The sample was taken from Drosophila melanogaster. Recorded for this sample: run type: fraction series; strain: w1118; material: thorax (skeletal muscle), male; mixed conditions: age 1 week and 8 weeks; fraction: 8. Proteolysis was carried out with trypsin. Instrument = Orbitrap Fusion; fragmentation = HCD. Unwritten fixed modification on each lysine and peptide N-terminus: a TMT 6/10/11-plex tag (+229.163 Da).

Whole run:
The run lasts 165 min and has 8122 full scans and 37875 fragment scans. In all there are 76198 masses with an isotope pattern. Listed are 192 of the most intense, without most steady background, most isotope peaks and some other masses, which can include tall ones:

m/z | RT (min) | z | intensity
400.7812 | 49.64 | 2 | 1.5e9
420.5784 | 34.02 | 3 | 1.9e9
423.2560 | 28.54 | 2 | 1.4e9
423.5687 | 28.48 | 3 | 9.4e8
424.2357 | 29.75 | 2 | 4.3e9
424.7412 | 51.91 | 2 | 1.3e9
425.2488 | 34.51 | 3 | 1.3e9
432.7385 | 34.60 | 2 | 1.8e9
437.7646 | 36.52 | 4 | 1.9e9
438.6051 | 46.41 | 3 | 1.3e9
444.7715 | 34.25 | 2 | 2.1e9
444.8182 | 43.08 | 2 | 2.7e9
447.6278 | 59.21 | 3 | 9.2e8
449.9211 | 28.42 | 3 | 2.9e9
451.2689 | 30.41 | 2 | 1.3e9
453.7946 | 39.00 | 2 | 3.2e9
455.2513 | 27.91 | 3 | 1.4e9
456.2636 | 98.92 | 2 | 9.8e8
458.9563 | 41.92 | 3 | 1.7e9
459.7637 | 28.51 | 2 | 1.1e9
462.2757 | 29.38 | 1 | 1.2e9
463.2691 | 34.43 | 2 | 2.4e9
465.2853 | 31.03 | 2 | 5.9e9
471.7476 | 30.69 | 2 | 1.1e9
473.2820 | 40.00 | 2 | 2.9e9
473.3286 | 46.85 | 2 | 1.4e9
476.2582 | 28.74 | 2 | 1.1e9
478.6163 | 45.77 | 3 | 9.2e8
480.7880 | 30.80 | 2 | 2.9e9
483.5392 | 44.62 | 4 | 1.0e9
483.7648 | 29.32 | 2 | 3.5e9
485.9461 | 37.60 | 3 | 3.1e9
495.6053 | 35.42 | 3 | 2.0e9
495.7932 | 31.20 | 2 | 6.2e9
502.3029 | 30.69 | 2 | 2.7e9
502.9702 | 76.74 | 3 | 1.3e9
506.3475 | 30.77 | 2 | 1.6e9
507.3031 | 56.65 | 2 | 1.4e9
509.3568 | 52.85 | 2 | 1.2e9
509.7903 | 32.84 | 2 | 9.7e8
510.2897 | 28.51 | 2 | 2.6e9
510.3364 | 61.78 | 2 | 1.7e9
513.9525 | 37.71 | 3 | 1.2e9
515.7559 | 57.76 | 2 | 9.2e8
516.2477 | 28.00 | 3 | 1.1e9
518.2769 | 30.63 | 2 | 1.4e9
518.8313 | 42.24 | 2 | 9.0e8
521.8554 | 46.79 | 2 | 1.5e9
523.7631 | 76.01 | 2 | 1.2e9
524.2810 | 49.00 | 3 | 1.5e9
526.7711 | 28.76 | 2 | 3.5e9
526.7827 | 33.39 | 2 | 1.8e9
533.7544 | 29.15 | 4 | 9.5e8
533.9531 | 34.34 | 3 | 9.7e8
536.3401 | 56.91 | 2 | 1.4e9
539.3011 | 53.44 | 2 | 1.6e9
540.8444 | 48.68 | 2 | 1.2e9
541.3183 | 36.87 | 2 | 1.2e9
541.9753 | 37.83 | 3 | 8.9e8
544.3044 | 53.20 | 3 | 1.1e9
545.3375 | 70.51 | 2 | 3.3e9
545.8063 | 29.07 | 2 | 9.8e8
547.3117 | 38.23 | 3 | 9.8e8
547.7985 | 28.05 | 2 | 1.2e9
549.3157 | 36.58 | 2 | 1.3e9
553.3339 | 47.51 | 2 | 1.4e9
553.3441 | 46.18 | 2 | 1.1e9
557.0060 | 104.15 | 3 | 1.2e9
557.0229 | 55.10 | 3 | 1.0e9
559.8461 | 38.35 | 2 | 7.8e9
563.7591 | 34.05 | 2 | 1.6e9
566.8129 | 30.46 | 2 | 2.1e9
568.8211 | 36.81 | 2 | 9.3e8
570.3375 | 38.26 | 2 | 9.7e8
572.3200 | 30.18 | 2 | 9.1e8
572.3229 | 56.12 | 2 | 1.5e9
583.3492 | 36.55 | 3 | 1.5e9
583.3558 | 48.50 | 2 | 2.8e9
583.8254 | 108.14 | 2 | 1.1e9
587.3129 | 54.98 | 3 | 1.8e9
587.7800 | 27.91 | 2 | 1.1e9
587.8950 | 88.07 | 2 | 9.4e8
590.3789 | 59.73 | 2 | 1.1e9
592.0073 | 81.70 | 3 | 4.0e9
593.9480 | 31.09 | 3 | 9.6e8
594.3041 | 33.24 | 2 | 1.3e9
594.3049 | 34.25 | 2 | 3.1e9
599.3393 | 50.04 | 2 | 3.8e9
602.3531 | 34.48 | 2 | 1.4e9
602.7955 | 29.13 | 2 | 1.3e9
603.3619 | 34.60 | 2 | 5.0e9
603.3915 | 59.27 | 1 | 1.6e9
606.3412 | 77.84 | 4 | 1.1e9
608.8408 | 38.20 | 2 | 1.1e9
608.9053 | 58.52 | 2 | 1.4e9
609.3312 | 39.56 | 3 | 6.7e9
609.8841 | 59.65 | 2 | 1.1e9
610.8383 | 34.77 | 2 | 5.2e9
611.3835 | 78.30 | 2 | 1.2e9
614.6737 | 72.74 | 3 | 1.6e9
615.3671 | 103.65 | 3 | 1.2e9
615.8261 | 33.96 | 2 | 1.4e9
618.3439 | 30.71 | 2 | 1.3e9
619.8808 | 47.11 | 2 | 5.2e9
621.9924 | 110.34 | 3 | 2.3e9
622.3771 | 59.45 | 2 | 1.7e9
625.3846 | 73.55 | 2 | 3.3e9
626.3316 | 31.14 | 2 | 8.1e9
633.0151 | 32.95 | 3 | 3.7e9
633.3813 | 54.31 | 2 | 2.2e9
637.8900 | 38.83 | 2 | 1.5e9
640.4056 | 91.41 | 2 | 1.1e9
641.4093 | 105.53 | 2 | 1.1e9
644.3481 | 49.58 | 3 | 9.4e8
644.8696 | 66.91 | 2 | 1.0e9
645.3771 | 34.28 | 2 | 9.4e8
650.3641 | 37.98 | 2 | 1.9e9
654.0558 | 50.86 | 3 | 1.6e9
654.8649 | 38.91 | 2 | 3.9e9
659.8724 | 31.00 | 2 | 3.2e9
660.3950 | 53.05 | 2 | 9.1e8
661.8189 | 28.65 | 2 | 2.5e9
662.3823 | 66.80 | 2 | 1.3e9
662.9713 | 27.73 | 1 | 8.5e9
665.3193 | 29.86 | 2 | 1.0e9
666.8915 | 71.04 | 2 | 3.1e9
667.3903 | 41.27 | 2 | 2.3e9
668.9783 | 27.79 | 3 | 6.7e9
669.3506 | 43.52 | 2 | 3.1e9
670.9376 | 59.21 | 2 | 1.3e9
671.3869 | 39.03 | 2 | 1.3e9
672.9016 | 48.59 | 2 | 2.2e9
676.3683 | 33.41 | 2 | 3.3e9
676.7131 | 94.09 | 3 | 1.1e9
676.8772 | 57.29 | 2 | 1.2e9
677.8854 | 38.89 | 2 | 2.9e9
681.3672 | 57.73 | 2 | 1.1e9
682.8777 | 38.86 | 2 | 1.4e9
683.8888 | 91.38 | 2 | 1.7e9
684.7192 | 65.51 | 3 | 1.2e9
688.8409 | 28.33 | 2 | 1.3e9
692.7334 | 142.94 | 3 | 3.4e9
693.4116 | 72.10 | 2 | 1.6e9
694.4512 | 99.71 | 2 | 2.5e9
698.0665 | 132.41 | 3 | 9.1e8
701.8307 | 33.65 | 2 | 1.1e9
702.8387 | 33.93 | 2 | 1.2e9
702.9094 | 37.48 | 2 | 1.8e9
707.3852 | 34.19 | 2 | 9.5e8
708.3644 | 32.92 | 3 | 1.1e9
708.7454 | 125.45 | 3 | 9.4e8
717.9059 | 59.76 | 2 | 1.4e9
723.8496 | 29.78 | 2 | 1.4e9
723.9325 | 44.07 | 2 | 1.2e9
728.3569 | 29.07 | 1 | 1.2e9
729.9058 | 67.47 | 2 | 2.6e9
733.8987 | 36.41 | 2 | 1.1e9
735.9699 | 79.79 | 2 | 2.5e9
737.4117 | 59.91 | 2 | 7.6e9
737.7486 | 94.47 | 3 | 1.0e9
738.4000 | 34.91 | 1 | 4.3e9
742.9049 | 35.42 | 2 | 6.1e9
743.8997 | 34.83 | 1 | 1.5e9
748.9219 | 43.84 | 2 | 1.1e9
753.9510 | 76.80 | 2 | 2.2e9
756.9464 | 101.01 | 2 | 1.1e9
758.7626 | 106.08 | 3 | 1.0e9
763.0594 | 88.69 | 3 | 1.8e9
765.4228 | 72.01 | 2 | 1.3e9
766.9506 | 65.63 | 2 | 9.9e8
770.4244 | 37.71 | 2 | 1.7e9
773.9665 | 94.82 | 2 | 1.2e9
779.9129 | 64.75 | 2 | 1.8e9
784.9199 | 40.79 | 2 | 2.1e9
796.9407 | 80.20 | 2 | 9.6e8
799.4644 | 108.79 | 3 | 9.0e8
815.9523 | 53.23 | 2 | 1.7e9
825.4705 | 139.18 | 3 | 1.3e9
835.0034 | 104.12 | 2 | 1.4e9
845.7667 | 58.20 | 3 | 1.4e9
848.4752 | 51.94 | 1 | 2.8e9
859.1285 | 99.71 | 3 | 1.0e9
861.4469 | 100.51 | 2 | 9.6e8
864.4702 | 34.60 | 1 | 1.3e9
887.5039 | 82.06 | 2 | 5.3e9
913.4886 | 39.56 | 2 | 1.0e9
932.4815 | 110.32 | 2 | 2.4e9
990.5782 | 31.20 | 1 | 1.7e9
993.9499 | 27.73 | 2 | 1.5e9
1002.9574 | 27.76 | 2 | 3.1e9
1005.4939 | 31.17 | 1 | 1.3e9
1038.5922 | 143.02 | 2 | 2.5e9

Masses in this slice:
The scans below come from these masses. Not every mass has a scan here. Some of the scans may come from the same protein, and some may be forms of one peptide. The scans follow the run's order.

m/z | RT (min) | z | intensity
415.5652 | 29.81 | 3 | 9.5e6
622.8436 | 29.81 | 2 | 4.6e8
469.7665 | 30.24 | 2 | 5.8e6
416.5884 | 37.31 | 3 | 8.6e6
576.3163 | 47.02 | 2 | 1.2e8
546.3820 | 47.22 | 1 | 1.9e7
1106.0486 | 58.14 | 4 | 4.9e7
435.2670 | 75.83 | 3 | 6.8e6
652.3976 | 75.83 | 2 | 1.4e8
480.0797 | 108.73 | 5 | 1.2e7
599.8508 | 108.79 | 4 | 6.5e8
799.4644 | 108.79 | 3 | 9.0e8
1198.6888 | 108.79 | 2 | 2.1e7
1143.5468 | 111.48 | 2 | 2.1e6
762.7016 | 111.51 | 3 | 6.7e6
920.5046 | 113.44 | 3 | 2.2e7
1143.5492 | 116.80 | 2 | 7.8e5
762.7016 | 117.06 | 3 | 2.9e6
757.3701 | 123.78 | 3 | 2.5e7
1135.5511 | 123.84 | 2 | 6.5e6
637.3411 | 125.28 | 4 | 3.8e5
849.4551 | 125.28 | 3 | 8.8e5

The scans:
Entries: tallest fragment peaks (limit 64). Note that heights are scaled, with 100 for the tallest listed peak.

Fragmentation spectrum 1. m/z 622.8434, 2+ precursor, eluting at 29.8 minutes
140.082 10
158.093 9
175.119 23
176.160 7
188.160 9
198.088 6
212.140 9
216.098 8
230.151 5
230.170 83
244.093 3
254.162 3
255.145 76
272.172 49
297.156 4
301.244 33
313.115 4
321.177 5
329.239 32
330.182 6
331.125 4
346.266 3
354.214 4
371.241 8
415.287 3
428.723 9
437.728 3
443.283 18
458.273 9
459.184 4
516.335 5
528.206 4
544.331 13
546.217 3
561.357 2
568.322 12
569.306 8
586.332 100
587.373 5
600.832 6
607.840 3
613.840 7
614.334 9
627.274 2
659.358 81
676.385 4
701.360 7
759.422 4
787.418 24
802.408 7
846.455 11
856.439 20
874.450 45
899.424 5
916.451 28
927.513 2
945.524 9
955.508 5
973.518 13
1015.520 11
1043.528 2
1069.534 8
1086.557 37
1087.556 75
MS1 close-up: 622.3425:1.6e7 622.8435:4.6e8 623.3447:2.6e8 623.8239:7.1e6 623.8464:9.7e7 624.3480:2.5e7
Peptide: VNTDQSVPR [99%]
Protein: Protein ref(2)P (ref(2)P, P14199)
Assignments:
175.119 y1
272.172 y2
371.241 y3
458.273 y4
586.332 y5
701.360 y6
802.408 y7
916.451 y8
329.239 b1
443.283 b2
544.331 b3
659.358 b4
787.418 b5
874.450 b6
973.518 b7
158.093 y1-NH3
254.162 y2-H2O
255.145 y2-NH3
354.214 y3-NH3
568.322 y5-H2O
569.306 y5-NH3
899.424 y8-NH3
856.439 b6-H2O
955.508 b7-H2O
301.244 a1
415.287 a2
516.335 a3
759.422 a5
846.455 a6
945.524 a7
613.840 prec-H2O++
614.334 prec-NH3++
198.088 int(NT-H2O)
216.098 int(NT)
244.093 int(DQ)
313.115 int(NTD-H2O)
331.125 int(NTD)
459.184 int(NTDQ)
230.170 whole tag

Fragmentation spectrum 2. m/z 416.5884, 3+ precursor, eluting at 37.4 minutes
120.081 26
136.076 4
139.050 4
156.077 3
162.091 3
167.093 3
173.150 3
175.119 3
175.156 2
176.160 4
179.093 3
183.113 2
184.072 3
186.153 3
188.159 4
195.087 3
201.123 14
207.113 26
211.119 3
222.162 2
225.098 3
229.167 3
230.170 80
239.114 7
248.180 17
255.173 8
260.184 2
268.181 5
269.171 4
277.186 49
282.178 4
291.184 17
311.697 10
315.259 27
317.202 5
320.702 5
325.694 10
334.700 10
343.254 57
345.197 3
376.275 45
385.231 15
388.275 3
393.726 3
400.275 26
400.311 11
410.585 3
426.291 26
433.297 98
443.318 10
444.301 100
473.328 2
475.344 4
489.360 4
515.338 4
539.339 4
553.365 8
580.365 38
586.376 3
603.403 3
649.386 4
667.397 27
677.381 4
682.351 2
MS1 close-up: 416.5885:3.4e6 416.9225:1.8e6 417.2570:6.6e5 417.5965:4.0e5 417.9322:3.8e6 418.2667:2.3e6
Peptide: ITHSFGK [90%]
Protein: LD20892p (Myd88, Q7K105)
Assignments:
376.275 y1
433.297 y2
580.365 y3
667.397 y4
343.254 b1
444.301 b2
291.184 b3++
334.700 b4++
649.386 y4-H2O
393.726 y5-H2O++
426.291 b2-H2O
282.178 b3-H2O++
325.694 b4-H2O++
315.259 a1
553.365 a3
410.585 prec-H2O+++
211.119 int(TH-CO)
225.098 int(HS)
239.114 int(TH)
120.081 imm F
230.170 whole tag

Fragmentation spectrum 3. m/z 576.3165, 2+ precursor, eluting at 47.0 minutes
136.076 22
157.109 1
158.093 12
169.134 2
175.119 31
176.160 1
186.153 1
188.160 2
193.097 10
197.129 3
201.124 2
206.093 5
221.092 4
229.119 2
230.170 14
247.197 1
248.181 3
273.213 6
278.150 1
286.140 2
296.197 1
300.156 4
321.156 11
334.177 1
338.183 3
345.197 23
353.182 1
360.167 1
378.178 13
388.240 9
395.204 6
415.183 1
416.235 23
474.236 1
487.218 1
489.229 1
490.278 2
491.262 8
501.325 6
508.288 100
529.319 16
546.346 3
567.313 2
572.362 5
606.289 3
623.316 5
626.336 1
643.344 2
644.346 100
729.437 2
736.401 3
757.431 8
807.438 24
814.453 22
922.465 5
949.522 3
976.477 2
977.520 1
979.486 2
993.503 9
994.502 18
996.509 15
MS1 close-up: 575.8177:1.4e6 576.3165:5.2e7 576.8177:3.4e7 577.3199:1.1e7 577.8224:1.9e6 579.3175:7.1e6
Peptide: DAIDIGYR [99%]
Protein: AT08919p (Ar7, Q8T492)
Assignments:
175.119 y1
338.183 y2
395.204 y3
508.288 y4
623.316 y5
736.401 y6
807.438 y7
345.197 b1
416.235 b2
529.319 b3
644.346 b4
757.431 b5
814.453 b6
977.520 b7
157.109 y1-H2O
158.093 y1-NH3
321.156 y2-NH3
378.178 y3-NH3
490.278 y4-H2O
491.262 y4-NH3
606.289 y5-NH3
626.336 b4-H2O
388.240 a2
501.325 a3
729.437 a5
949.522 a7
567.313 prec-H2O++
193.097 int(GY-CO)
201.124 int(ID-CO)
221.092 int(GY)
229.119 int(ID)
286.140 int(DIG)
300.156 int(AID)
334.177 int(IGY)
136.076 imm Y
230.170 whole tag

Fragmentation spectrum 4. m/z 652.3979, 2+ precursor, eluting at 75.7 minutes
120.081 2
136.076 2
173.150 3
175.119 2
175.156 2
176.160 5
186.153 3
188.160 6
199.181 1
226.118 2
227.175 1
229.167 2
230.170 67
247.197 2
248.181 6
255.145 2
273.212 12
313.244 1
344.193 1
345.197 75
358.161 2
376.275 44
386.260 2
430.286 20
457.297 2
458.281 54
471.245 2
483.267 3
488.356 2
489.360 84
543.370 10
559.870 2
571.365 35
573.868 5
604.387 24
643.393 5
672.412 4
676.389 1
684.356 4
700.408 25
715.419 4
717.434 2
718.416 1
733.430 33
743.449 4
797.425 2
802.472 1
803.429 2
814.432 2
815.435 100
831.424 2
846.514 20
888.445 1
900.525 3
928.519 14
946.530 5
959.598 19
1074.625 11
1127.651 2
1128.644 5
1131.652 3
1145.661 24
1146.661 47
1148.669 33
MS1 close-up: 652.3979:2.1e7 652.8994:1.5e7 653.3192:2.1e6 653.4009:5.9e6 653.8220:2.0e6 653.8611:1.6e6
Peptide: DLIEDIK [85%]; alternatively DILEDIK [15%]
These differ only by I and L, which have the same mass.
Protein: Annexin B11 (AnxB11, Q9VXG4) (or a close relative)
Assignments (best match):
376.275 y1
489.360 y2
604.387 y3
733.430 y4
846.514 y5
959.598 y6
345.197 b1
458.281 b2
571.365 b3
700.408 b4
815.435 b5
928.519 b6
715.419 y4-H2O
797.425 b5-H2O
430.286 a2
543.370 a3
672.412 a4
900.525 a6
643.393 prec-H2O++
199.181 int(LI-CO)
227.175 int(LI)
358.161 int(IED)
471.245 int(LIED)
230.170 whole tag

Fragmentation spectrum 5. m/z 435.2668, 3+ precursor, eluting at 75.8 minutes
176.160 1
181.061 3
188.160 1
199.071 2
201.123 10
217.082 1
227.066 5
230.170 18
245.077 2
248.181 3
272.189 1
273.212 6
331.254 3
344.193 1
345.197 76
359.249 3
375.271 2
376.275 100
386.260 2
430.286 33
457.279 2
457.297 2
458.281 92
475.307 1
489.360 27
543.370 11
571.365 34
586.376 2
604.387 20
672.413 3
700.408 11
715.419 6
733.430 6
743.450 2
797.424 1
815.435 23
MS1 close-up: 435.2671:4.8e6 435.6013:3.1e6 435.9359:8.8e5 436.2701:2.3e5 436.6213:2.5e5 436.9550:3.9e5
Same neutral mass as scan 4, in a different charge state and at about the same time. Shared peaks include scan 4's b2, b3, b4, b5, y1, y2, y3 and y4.
Peptide: DLIEDIK [85%]; alternatively DILEDIK [15%]
These differ only by I and L, which have the same mass.
Protein: Annexin B11 (AnxB11, Q9VXG4) (or a close relative)
Assignments (best match):
376.275 y1
489.360 y2
604.387 y3
733.430 y4
345.197 b1
458.281 b2
571.365 b3
700.408 b4
815.435 b5
359.249 y1-NH3
586.376 y3-H2O
715.419 y4-H2O
797.424 b5-H2O
430.286 a2
543.370 a3
672.413 a4
217.082 int(ED-CO)
227.066 int(ED-H2O)
245.077 int(ED)
230.170 whole tag

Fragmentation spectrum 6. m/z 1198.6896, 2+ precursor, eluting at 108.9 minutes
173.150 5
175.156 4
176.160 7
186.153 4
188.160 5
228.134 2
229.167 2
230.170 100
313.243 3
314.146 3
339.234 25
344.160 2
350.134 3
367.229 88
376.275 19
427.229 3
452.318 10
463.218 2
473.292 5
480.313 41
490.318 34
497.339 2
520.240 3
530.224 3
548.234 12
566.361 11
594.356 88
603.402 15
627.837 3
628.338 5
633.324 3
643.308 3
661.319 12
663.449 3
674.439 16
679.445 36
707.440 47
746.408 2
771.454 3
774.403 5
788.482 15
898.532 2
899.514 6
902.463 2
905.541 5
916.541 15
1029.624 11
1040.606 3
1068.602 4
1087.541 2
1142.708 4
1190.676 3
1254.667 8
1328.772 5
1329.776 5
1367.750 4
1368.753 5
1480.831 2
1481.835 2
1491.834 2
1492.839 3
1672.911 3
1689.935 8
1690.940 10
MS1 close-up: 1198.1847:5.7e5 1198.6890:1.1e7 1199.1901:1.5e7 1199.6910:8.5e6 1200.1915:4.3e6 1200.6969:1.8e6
Peptide: HINLPTYGEIIQNAINK [99%]
Protein: Isocitric dehydrogenase subunit beta (Idh3b, Q9VD58)
Assignments:
376.275 y1
490.318 y2
603.402 y3
674.439 y4
788.482 y5
916.541 y6
1029.624 y7
1142.708 y8
1328.772 y10
1491.834 y11
1689.935 y13
367.229 b1
480.313 b2
594.356 b3
707.440 b4
905.541 b6
1068.602 b7
1254.667 b9
627.837 b9++
1367.750 b10
1480.831 b11
473.292 y2-NH3
771.454 y5-NH3
899.514 y6-NH3
1672.911 y13-NH3
339.234 a1
452.318 a2
566.361 a3
679.445 a4
1040.606 a7
228.134 int(IN)
314.146 int(QNA)
350.134 int(YGE)
427.229 int(IQNA)
463.218 int(YGEI)
548.234 int(PTYGE)
661.319 int(PTYGEI)
230.170 whole tag
628.338 b9++ 13C
1329.776 y10 13C
1368.753 b10 13C
1481.835 b11 13C
1492.839 y11 13C
1690.940 y13 13C

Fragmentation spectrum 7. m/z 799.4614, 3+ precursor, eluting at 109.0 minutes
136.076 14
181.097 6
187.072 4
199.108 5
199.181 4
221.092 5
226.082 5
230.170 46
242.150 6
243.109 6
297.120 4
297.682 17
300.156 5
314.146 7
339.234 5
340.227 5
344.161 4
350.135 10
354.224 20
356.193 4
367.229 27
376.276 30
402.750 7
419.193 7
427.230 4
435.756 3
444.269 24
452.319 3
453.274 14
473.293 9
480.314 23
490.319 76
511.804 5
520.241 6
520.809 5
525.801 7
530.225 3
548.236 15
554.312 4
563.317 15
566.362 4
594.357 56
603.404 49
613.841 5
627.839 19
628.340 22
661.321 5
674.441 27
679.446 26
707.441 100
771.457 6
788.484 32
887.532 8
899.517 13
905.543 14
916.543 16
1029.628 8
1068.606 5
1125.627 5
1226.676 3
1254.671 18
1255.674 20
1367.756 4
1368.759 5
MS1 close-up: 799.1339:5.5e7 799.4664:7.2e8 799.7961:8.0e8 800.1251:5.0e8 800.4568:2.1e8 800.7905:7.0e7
The same neutral mass as scan 6, at another charge and at about the same time. Recurring here: scan 6's b10, y1, y2, y3, y4, y5, y6 and y7.
Peptide: HINLPTYGEIIQNAINK [99%]
Protein: Isocitric dehydrogenase subunit beta (Idh3b, Q9VD58)
Assignments:
376.276 y1
490.319 y2
603.404 y3
674.441 y4
788.484 y5
916.543 y6
1029.628 y7
367.229 b1
480.314 b2
594.357 b3
297.682 b3++
707.441 b4
354.224 b4++
402.750 b5++
905.543 b6
453.274 b6++
1068.606 b7
1125.627 b8
563.317 b8++
1254.671 b9
627.839 b9++
1367.756 b10
473.293 y2-NH3
771.457 y5-NH3
899.517 y6-NH3
887.532 b6-H2O
444.269 b6-H2O++
525.801 b7-H2O++
554.312 b8-H2O++
339.234 a1
452.319 a2
566.362 a3
679.446 a4
1226.676 a9
181.097 int(PT-H2O)
187.072 int(GE)
199.108 int(PT)
221.092 int(YG)
242.150 int(IQ)
243.109 int(QN)
300.156 int(GEI)
314.146 int(QNA)
350.135 int(YGE)
356.193 int(IQN)
419.193 int(PTYG)
427.230 int(IQNA)
548.236 int(PTYGE)
661.321 int(PTYGEI)
136.076 imm Y
230.170 whole tag
628.340 b9++ 13C
1255.674 b9 13C
1368.759 b10 13C

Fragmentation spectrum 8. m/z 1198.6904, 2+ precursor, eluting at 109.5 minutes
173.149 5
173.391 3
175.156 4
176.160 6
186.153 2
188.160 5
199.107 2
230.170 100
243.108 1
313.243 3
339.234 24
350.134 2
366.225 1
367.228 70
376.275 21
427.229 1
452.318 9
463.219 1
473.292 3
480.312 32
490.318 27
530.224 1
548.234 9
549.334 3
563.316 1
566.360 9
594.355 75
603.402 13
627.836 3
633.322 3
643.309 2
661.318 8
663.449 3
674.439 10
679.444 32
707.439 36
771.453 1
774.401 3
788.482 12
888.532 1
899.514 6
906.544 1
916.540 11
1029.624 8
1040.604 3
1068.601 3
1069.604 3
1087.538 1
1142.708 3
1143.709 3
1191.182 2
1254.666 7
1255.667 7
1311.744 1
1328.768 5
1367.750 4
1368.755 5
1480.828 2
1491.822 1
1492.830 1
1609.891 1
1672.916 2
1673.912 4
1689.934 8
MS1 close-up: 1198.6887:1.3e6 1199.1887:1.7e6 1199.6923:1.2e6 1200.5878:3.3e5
Same precursor as scan 6. The peaks in common include that scan's y4, y5, y6, y7, y8, y10, y11 and y13.
Peptide: HINLPTYGEIIQNAINK [99%]
Protein: Isocitric dehydrogenase subunit beta (Idh3b, Q9VD58)
Assignments:
376.275 y1
490.318 y2
603.402 y3
674.439 y4
788.482 y5
916.540 y6
1029.624 y7
1142.708 y8
1328.768 y10
1491.822 y11
1689.934 y13
367.228 b1
480.312 b2
594.355 b3
707.439 b4
1068.601 b7
563.316 b8++
1254.666 b9
627.836 b9++
1367.750 b10
1480.828 b11
473.292 y2-NH3
771.453 y5-NH3
899.514 y6-NH3
1311.744 y10-NH3
1672.916 y13-NH3
339.234 a1
452.318 a2
566.360 a3
679.444 a4
1040.604 a7
199.107 int(PT)
243.108 int(QN)
350.134 int(YGE)
427.229 int(IQNA)
463.219 int(YGEI)
548.234 int(PTYGE)
661.318 int(PTYGEI)
230.170 whole tag
1069.604 b7 13C
1143.709 y8 13C
1255.667 b9 13C
1368.755 b10 13C
1492.830 y11 13C
1673.912 y13-NH3 13C

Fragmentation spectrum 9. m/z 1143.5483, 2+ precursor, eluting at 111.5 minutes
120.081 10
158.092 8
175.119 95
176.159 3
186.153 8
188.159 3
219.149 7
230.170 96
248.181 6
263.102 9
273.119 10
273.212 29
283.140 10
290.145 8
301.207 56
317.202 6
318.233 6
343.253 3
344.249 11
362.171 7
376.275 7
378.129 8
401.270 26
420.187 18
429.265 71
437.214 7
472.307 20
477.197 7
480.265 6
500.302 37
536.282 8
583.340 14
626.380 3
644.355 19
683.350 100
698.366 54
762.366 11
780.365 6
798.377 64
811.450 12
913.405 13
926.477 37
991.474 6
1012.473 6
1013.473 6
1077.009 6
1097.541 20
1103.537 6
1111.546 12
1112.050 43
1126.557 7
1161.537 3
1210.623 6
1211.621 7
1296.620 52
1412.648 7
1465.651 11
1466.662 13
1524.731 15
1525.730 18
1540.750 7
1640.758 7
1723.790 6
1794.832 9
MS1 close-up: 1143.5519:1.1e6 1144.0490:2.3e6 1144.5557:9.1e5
Peptide: AQAM[+15.9949]DLDGNLVDDFVFDR [99%]
Protein: L-2-hydroxyglutarate dehydrogenase, mitochondrial (L2HGDH, Q9VJ28)
Assignments:
175.119 y1
290.145 y2
437.214 y3
536.282 y4
683.350 y5
798.377 y6
913.405 y7
1012.473 y8
1296.620 y11
1524.731 y13
301.207 b1
429.265 b2
500.302 b3
762.366 b5
1161.537 b9
158.092 y1-NH3
273.119 y2-NH3
420.187 y3-NH3
780.365 y6-H2O
583.340 b4-CH4SO
698.366 b5-CH4SO
811.450 b6-CH4SO
926.477 b7-CH4SO
1097.541 b9-CH4SO
1210.623 b10-CH4SO
273.212 a1
401.270 a2
472.307 a3
1111.546 prec-CH4SO++
263.102 int(DF)
362.171 int(DFV)
378.129 int(DDF)
477.197 int(VDDF)
120.081 imm F
230.170 whole tag
1013.473 y8 13C
1211.621 b10-CH4SO 13C
1525.730 y13 13C

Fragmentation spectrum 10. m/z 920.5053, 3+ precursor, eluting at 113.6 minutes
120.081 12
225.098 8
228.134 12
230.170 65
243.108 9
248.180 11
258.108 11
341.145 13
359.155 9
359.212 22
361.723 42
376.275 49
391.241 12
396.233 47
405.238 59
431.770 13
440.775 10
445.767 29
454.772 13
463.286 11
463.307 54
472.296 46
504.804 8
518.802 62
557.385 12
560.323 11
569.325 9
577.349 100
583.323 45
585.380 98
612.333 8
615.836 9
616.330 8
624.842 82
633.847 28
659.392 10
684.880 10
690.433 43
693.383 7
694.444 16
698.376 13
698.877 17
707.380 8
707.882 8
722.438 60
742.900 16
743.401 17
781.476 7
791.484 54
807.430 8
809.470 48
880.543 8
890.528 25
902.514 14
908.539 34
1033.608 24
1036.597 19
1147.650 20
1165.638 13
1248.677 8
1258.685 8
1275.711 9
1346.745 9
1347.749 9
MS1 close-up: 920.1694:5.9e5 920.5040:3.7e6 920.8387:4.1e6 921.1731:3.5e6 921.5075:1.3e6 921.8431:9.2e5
Peptide: ELLHSVQETFAQNLETINSK [99%]
Protein: Dynactin subunit 2 (DCTN2-p50, Q7K2D2)
Assignments:
376.275 y1
463.307 y2
577.349 y3
690.433 y4
791.484 y5
1033.608 y7
1147.650 y8
1275.711 y9
1346.745 y10
359.212 b1
472.296 b2
585.380 b3
722.438 b4
361.723 b4++
809.470 b5
405.238 b5++
908.539 b6
454.772 b6++
1036.597 b7
518.802 b7++
1165.638 b8
583.323 b8++
633.847 b9++
707.380 b10++
742.900 b11++
560.323 y3-NH3
902.514 y6-H2O
1258.685 y9-NH3
396.233 b5-H2O++
890.528 b6-H2O
445.767 b6-H2O++
1248.677 b9-H2O
624.842 b9-H2O++
698.376 b10-H2O++
557.385 a3
694.444 a4
781.476 a5
880.543 a6
225.098 int(HS)
228.134 int(VQ)
243.108 int(QN)
258.108 int(QE)
341.145 int(QET-H2O)
359.155 int(QET)
120.081 imm F
230.170 whole tag
698.877 b10-H2O++ 13C
707.882 b10++ 13C
743.401 b11++ 13C
1347.749 y10 13C

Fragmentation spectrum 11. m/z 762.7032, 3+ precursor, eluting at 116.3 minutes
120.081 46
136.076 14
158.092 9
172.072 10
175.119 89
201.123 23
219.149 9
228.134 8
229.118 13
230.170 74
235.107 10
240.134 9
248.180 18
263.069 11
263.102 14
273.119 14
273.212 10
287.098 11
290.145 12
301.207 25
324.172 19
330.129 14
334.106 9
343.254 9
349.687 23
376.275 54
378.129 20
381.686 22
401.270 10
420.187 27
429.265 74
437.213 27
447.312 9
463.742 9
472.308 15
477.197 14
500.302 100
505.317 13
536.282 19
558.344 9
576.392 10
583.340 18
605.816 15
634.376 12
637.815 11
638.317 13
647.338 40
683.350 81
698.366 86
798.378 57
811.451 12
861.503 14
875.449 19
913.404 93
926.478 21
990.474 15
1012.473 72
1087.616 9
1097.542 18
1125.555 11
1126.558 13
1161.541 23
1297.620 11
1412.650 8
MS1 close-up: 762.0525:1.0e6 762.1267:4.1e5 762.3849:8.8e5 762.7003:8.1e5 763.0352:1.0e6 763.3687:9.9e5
Same neutral mass as scan 9, at another charge, but 5 min later. Shared peaks include scan 9's y1, y2, y3, y4, y5, y6, y7 and y8.
Peptide: AQAM[+15.9949]DLDGNLVDDFVFDR [99%]
Protein: L-2-hydroxyglutarate dehydrogenase, mitochondrial (L2HGDH, Q9VJ28)
Assignments:
175.119 y1
290.145 y2
437.213 y3
536.282 y4
683.350 y5
798.378 y6
913.404 y7
1012.473 y8
1125.555 y9
301.207 b1
429.265 b2
500.302 b3
647.338 b4
875.449 b6
990.474 b7
1161.541 b9
158.092 y1-NH3
273.119 y2-NH3
420.187 y3-NH3
583.340 b4-CH4SO
698.366 b5-CH4SO
811.451 b6-CH4SO
926.478 b7-CH4SO
1097.542 b9-CH4SO
273.212 a1
401.270 a2
472.308 a3
172.072 int(GN)
201.123 int(DL-CO)
228.134 int(NL)
229.118 int(DL)
235.107 int(DF-CO)
263.069 int(M[+15.9949]D)
263.102 int(DF)
287.098 int(DGN)
330.129 int(VDD)
334.106 int(AM[+15.9949]D)
378.129 int(DDF)
477.197 int(VDDF)
120.081 imm F
230.170 whole tag
1126.558 y9 13C

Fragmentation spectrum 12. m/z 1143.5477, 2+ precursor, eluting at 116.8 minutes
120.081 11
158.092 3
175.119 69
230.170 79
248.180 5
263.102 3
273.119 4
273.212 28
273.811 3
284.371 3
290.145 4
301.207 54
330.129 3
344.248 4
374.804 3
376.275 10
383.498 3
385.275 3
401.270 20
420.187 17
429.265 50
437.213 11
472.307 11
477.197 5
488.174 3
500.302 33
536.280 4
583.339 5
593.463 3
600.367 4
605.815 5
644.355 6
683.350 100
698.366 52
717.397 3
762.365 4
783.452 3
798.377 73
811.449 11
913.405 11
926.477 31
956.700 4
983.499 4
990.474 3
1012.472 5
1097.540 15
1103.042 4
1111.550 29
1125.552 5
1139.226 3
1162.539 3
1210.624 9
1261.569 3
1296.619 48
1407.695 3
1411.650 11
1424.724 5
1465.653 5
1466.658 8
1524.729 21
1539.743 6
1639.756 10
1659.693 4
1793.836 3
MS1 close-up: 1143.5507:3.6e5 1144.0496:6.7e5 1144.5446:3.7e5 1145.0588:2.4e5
Same precursor as scan 9, but 5 min later. Shared peaks include scan 9's y3, y4, y5, y6, y7, y8, y11 and y13.
Peptide: AQAM[+15.9949]DLDGNLVDDFVFDR [99%]
Protein: L-2-hydroxyglutarate dehydrogenase, mitochondrial (L2HGDH, Q9VJ28)
Assignments:
175.119 y1
290.145 y2
437.213 y3
536.280 y4
683.350 y5
798.377 y6
913.405 y7
1012.472 y8
1125.552 y9
1296.619 y11
1411.650 y12
1524.729 y13
1639.756 y14
301.207 b1
429.265 b2
500.302 b3
762.365 b5
990.474 b7
158.092 y1-NH3
273.119 y2-NH3
420.187 y3-NH3
1793.836 y16-CH4SO
583.339 b4-CH4SO
698.366 b5-CH4SO
811.449 b6-CH4SO
926.477 b7-CH4SO
983.499 b8-CH4SO
1097.540 b9-CH4SO
1210.624 b10-CH4SO
1424.724 b12-CH4SO
1539.743 b13-CH4SO
273.212 a1
401.270 a2
472.307 a3
1111.550 prec-CH4SO++
263.102 int(DF)
330.129 int(VDD)
477.197 int(VDDF)
120.081 imm F
230.170 whole tag

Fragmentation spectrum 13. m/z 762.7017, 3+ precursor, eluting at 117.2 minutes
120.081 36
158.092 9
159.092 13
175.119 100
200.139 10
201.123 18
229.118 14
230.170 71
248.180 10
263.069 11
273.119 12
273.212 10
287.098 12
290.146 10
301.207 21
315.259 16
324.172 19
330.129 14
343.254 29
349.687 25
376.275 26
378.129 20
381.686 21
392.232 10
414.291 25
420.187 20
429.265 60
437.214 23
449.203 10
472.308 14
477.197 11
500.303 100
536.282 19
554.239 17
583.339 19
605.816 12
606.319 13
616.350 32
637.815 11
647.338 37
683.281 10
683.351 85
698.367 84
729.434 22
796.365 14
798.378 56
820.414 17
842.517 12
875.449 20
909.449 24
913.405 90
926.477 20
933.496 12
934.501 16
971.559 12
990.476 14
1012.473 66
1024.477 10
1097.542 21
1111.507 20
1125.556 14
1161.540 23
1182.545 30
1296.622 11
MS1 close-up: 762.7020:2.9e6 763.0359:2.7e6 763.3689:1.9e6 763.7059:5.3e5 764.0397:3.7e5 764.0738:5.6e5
Same neutral mass as scan 9, at another charge, but 6 min later. The peaks in common include that scan's y2, y3, y4, y5, y6, y7, y8 and y11.
Peptide: AQAM[+15.9949]DLDGNLVDDFVFDR [99%]
Protein: L-2-hydroxyglutarate dehydrogenase, mitochondrial (L2HGDH, Q9VJ28)
Assignments:
175.119 y1
290.146 y2
437.214 y3
536.282 y4
683.351 y5
798.378 y6
913.405 y7
1012.473 y8
1125.556 y9
1296.622 y11
301.207 b1
429.265 b2
500.303 b3
647.338 b4
875.449 b6
990.476 b7
1161.540 b9
158.092 y1-NH3
273.119 y2-NH3
420.187 y3-NH3
583.339 b4-CH4SO
698.367 b5-CH4SO
926.477 b7-CH4SO
1097.542 b9-CH4SO
273.212 a1
472.308 a3
201.123 int(DL-CO)
229.118 int(DL)
263.069 int(M[+15.9949]D)
287.098 int(DGN)
330.129 int(VDD)
378.129 int(DDF)
477.197 int(VDDF)
120.081 imm F
230.170 whole tag

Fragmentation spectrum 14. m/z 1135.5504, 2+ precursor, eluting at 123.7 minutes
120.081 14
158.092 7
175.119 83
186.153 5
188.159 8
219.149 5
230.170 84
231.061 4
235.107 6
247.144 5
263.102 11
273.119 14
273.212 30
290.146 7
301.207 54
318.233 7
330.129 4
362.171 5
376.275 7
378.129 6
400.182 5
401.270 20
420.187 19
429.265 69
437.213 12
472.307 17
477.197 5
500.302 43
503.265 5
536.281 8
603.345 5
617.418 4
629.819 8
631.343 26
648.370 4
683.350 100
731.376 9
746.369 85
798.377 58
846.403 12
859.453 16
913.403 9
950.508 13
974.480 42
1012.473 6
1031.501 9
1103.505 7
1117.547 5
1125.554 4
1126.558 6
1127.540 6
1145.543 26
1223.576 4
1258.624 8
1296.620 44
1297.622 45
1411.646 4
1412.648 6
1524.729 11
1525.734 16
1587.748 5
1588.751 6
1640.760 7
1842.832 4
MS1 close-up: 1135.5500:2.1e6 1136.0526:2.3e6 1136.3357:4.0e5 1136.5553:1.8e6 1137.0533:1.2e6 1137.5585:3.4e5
Compared with scan 12, this peptide measures about 15.99 Da lighter. Shared peaks include that scan's y5, y6, y7, y8, y9, y11, y12 and y13. Moved by the same mass: scan 12's b5 to 746.369, b7 to 974.480.
Peptide: AQAMDLDGNLVDDFVFDR [99%]
Protein: L-2-hydroxyglutarate dehydrogenase, mitochondrial (L2HGDH, Q9VJ28)
Assignments:
175.119 y1
290.146 y2
437.213 y3
536.281 y4
683.350 y5
798.377 y6
913.403 y7
1012.473 y8
1125.554 y9
1296.620 y11
1411.646 y12
1524.729 y13
301.207 b1
429.265 b2
500.302 b3
631.343 b4
746.369 b5
859.453 b6
974.480 b7
1031.501 b8
1145.543 b9
1258.624 b10
1587.748 b13
158.092 y1-NH3
273.119 y2-NH3
420.187 y3-NH3
1127.540 b9-H2O
273.212 a1
401.270 a2
472.307 a3
603.345 a4
1117.547 a9
219.149 int(FV-CO)
231.061 int(DD)
235.107 int(DF-CO)
247.144 int(FV)
263.102 int(DF)
330.129 int(VDD)
362.171 int(DFV)
378.129 int(DDF)
400.182 int(LDGN)
477.197 int(VDDF)
120.081 imm F
230.170 whole tag
1297.622 y11 13C
1412.648 y12 13C
1525.734 y13 13C
1588.751 b13 13C

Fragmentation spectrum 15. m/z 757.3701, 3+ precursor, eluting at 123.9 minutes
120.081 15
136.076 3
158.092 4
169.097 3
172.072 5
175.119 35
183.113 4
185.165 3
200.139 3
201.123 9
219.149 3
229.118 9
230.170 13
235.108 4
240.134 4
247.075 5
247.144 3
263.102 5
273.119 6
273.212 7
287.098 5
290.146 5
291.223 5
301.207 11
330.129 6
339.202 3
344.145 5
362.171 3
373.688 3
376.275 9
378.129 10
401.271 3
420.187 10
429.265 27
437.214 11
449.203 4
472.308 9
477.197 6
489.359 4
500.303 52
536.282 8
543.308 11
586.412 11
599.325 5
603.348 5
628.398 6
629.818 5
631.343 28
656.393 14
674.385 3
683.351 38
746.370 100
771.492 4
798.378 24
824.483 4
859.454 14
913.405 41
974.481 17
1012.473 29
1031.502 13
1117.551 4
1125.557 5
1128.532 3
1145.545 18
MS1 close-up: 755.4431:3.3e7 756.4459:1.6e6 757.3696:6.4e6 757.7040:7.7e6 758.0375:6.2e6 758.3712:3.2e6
Same neutral mass as scan 14, in a different charge state and at about the same time. The peaks in common include that scan's y2, y3, y4, y5, y6, y7, y8 and y9.
Peptide: AQAMDLDGNLVDDFVFDR [99%]
Protein: L-2-hydroxyglutarate dehydrogenase, mitochondrial (L2HGDH, Q9VJ28)
Assignments:
175.119 y1
290.146 y2
437.214 y3
536.282 y4
683.351 y5
798.378 y6
913.405 y7
1012.473 y8
1125.557 y9
301.207 b1
429.265 b2
500.303 b3
631.343 b4
746.370 b5
859.454 b6
974.481 b7
1031.502 b8
1145.545 b9
158.092 y1-NH3
273.119 y2-NH3
420.187 y3-NH3
273.212 a1
401.271 a2
472.308 a3
603.348 a4
1117.551 a9
172.072 int(GN)
201.123 int(DL-CO)
219.149 int(FV-CO)
229.118 int(DL)
235.108 int(DF-CO)
247.075 int(MD)
247.144 int(FV)
263.102 int(DF)
287.098 int(DGN)
330.129 int(VDD)
344.145 int(DLD)
362.171 int(DFV)
378.129 int(DDF)
477.197 int(VDDF)
120.081 imm F
230.170 whole tag

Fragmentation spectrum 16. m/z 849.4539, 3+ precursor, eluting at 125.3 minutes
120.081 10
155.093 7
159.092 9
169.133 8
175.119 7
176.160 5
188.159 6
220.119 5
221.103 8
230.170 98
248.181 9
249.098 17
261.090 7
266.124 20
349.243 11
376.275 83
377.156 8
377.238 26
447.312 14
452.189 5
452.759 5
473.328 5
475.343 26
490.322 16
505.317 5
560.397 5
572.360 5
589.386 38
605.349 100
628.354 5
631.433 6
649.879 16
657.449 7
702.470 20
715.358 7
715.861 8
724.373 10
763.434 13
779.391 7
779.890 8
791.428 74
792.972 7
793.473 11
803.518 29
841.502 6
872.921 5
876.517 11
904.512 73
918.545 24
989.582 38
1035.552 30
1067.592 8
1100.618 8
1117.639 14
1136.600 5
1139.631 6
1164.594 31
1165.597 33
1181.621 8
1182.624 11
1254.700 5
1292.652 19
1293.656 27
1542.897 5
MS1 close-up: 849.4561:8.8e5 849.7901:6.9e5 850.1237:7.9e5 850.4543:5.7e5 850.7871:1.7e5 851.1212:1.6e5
Peptide: FLDWIMEQHQADTLNVK [99%]
Protein: Tubulin-specific chaperone D (Tbcd, Q9VQ78)
Assignments:
376.275 y1
475.343 y2
589.386 y3
702.470 y4
803.518 y5
918.545 y6
989.582 y7
1117.639 y8
1254.700 y9
377.238 b1
490.322 b2
605.349 b3
791.428 b4
904.512 b5
1035.552 b6
1164.594 b7
1292.652 b8
715.358 b9++
779.391 b10++
572.360 y3-NH3
1100.618 y8-NH3
349.243 a1
763.434 a4
876.517 a5
1136.600 a7
261.090 int(ME)
266.124 int(QH)
452.189 int(HQAD)
120.081 imm F
159.092 imm W
230.170 whole tag
715.861 b9++ 13C
779.890 b10++ 13C
1165.597 b7 13C
1293.656 b8 13C

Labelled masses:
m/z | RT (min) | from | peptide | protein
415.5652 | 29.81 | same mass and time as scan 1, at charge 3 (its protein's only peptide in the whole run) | VNTDQSVPR | ref(2)P (rests on one peptide)
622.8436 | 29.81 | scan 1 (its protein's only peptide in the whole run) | VNTDQSVPR | ref(2)P (rests on one peptide)
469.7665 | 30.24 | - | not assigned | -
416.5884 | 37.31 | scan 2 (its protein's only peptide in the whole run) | ITHSFGK | Myd88 (rests on one peptide)
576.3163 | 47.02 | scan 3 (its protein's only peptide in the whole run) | DAIDIGYR | Ar7 (rests on one peptide)
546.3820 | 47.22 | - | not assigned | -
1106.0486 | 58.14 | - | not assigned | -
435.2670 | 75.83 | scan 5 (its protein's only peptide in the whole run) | DLIEDIK | AnxB11 (or a close relative) (rests on one peptide)
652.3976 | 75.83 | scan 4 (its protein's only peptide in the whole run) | DLIEDIK | AnxB11 (or a close relative) (rests on one peptide)
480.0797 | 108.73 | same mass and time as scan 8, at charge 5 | HINLPTYGEIIQNAINK | Idh3b
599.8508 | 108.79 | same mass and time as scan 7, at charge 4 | HINLPTYGEIIQNAINK | Idh3b
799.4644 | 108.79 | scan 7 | HINLPTYGEIIQNAINK | Idh3b
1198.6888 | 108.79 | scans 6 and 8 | HINLPTYGEIIQNAINK | Idh3b
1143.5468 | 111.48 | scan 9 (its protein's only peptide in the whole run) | AQAM[+15.9949]DLDGNLVDDFVFDR | L2HGDH (rests on one peptide)
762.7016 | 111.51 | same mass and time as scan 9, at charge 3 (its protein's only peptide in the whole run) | AQAM[+15.9949]DLDGNLVDDFVFDR | L2HGDH (rests on one peptide)
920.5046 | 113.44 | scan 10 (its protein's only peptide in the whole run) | ELLHSVQETFAQNLETINSK | DCTN2-p50 (rests on one peptide)
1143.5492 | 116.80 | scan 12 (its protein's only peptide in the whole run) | AQAM[+15.9949]DLDGNLVDDFVFDR | L2HGDH (rests on one peptide)
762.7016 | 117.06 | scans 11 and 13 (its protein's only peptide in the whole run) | AQAM[+15.9949]DLDGNLVDDFVFDR | L2HGDH (rests on one peptide)
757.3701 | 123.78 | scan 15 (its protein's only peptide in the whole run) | AQAMDLDGNLVDDFVFDR | L2HGDH (rests on one peptide)
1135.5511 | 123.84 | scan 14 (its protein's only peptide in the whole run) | AQAMDLDGNLVDDFVFDR | L2HGDH (rests on one peptide)
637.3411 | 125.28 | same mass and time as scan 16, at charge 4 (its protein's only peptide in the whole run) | FLDWIMEQHQADTLNVK | Tbcd (rests on one peptide)
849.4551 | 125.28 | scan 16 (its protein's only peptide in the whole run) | FLDWIMEQHQADTLNVK | Tbcd (rests on one peptide)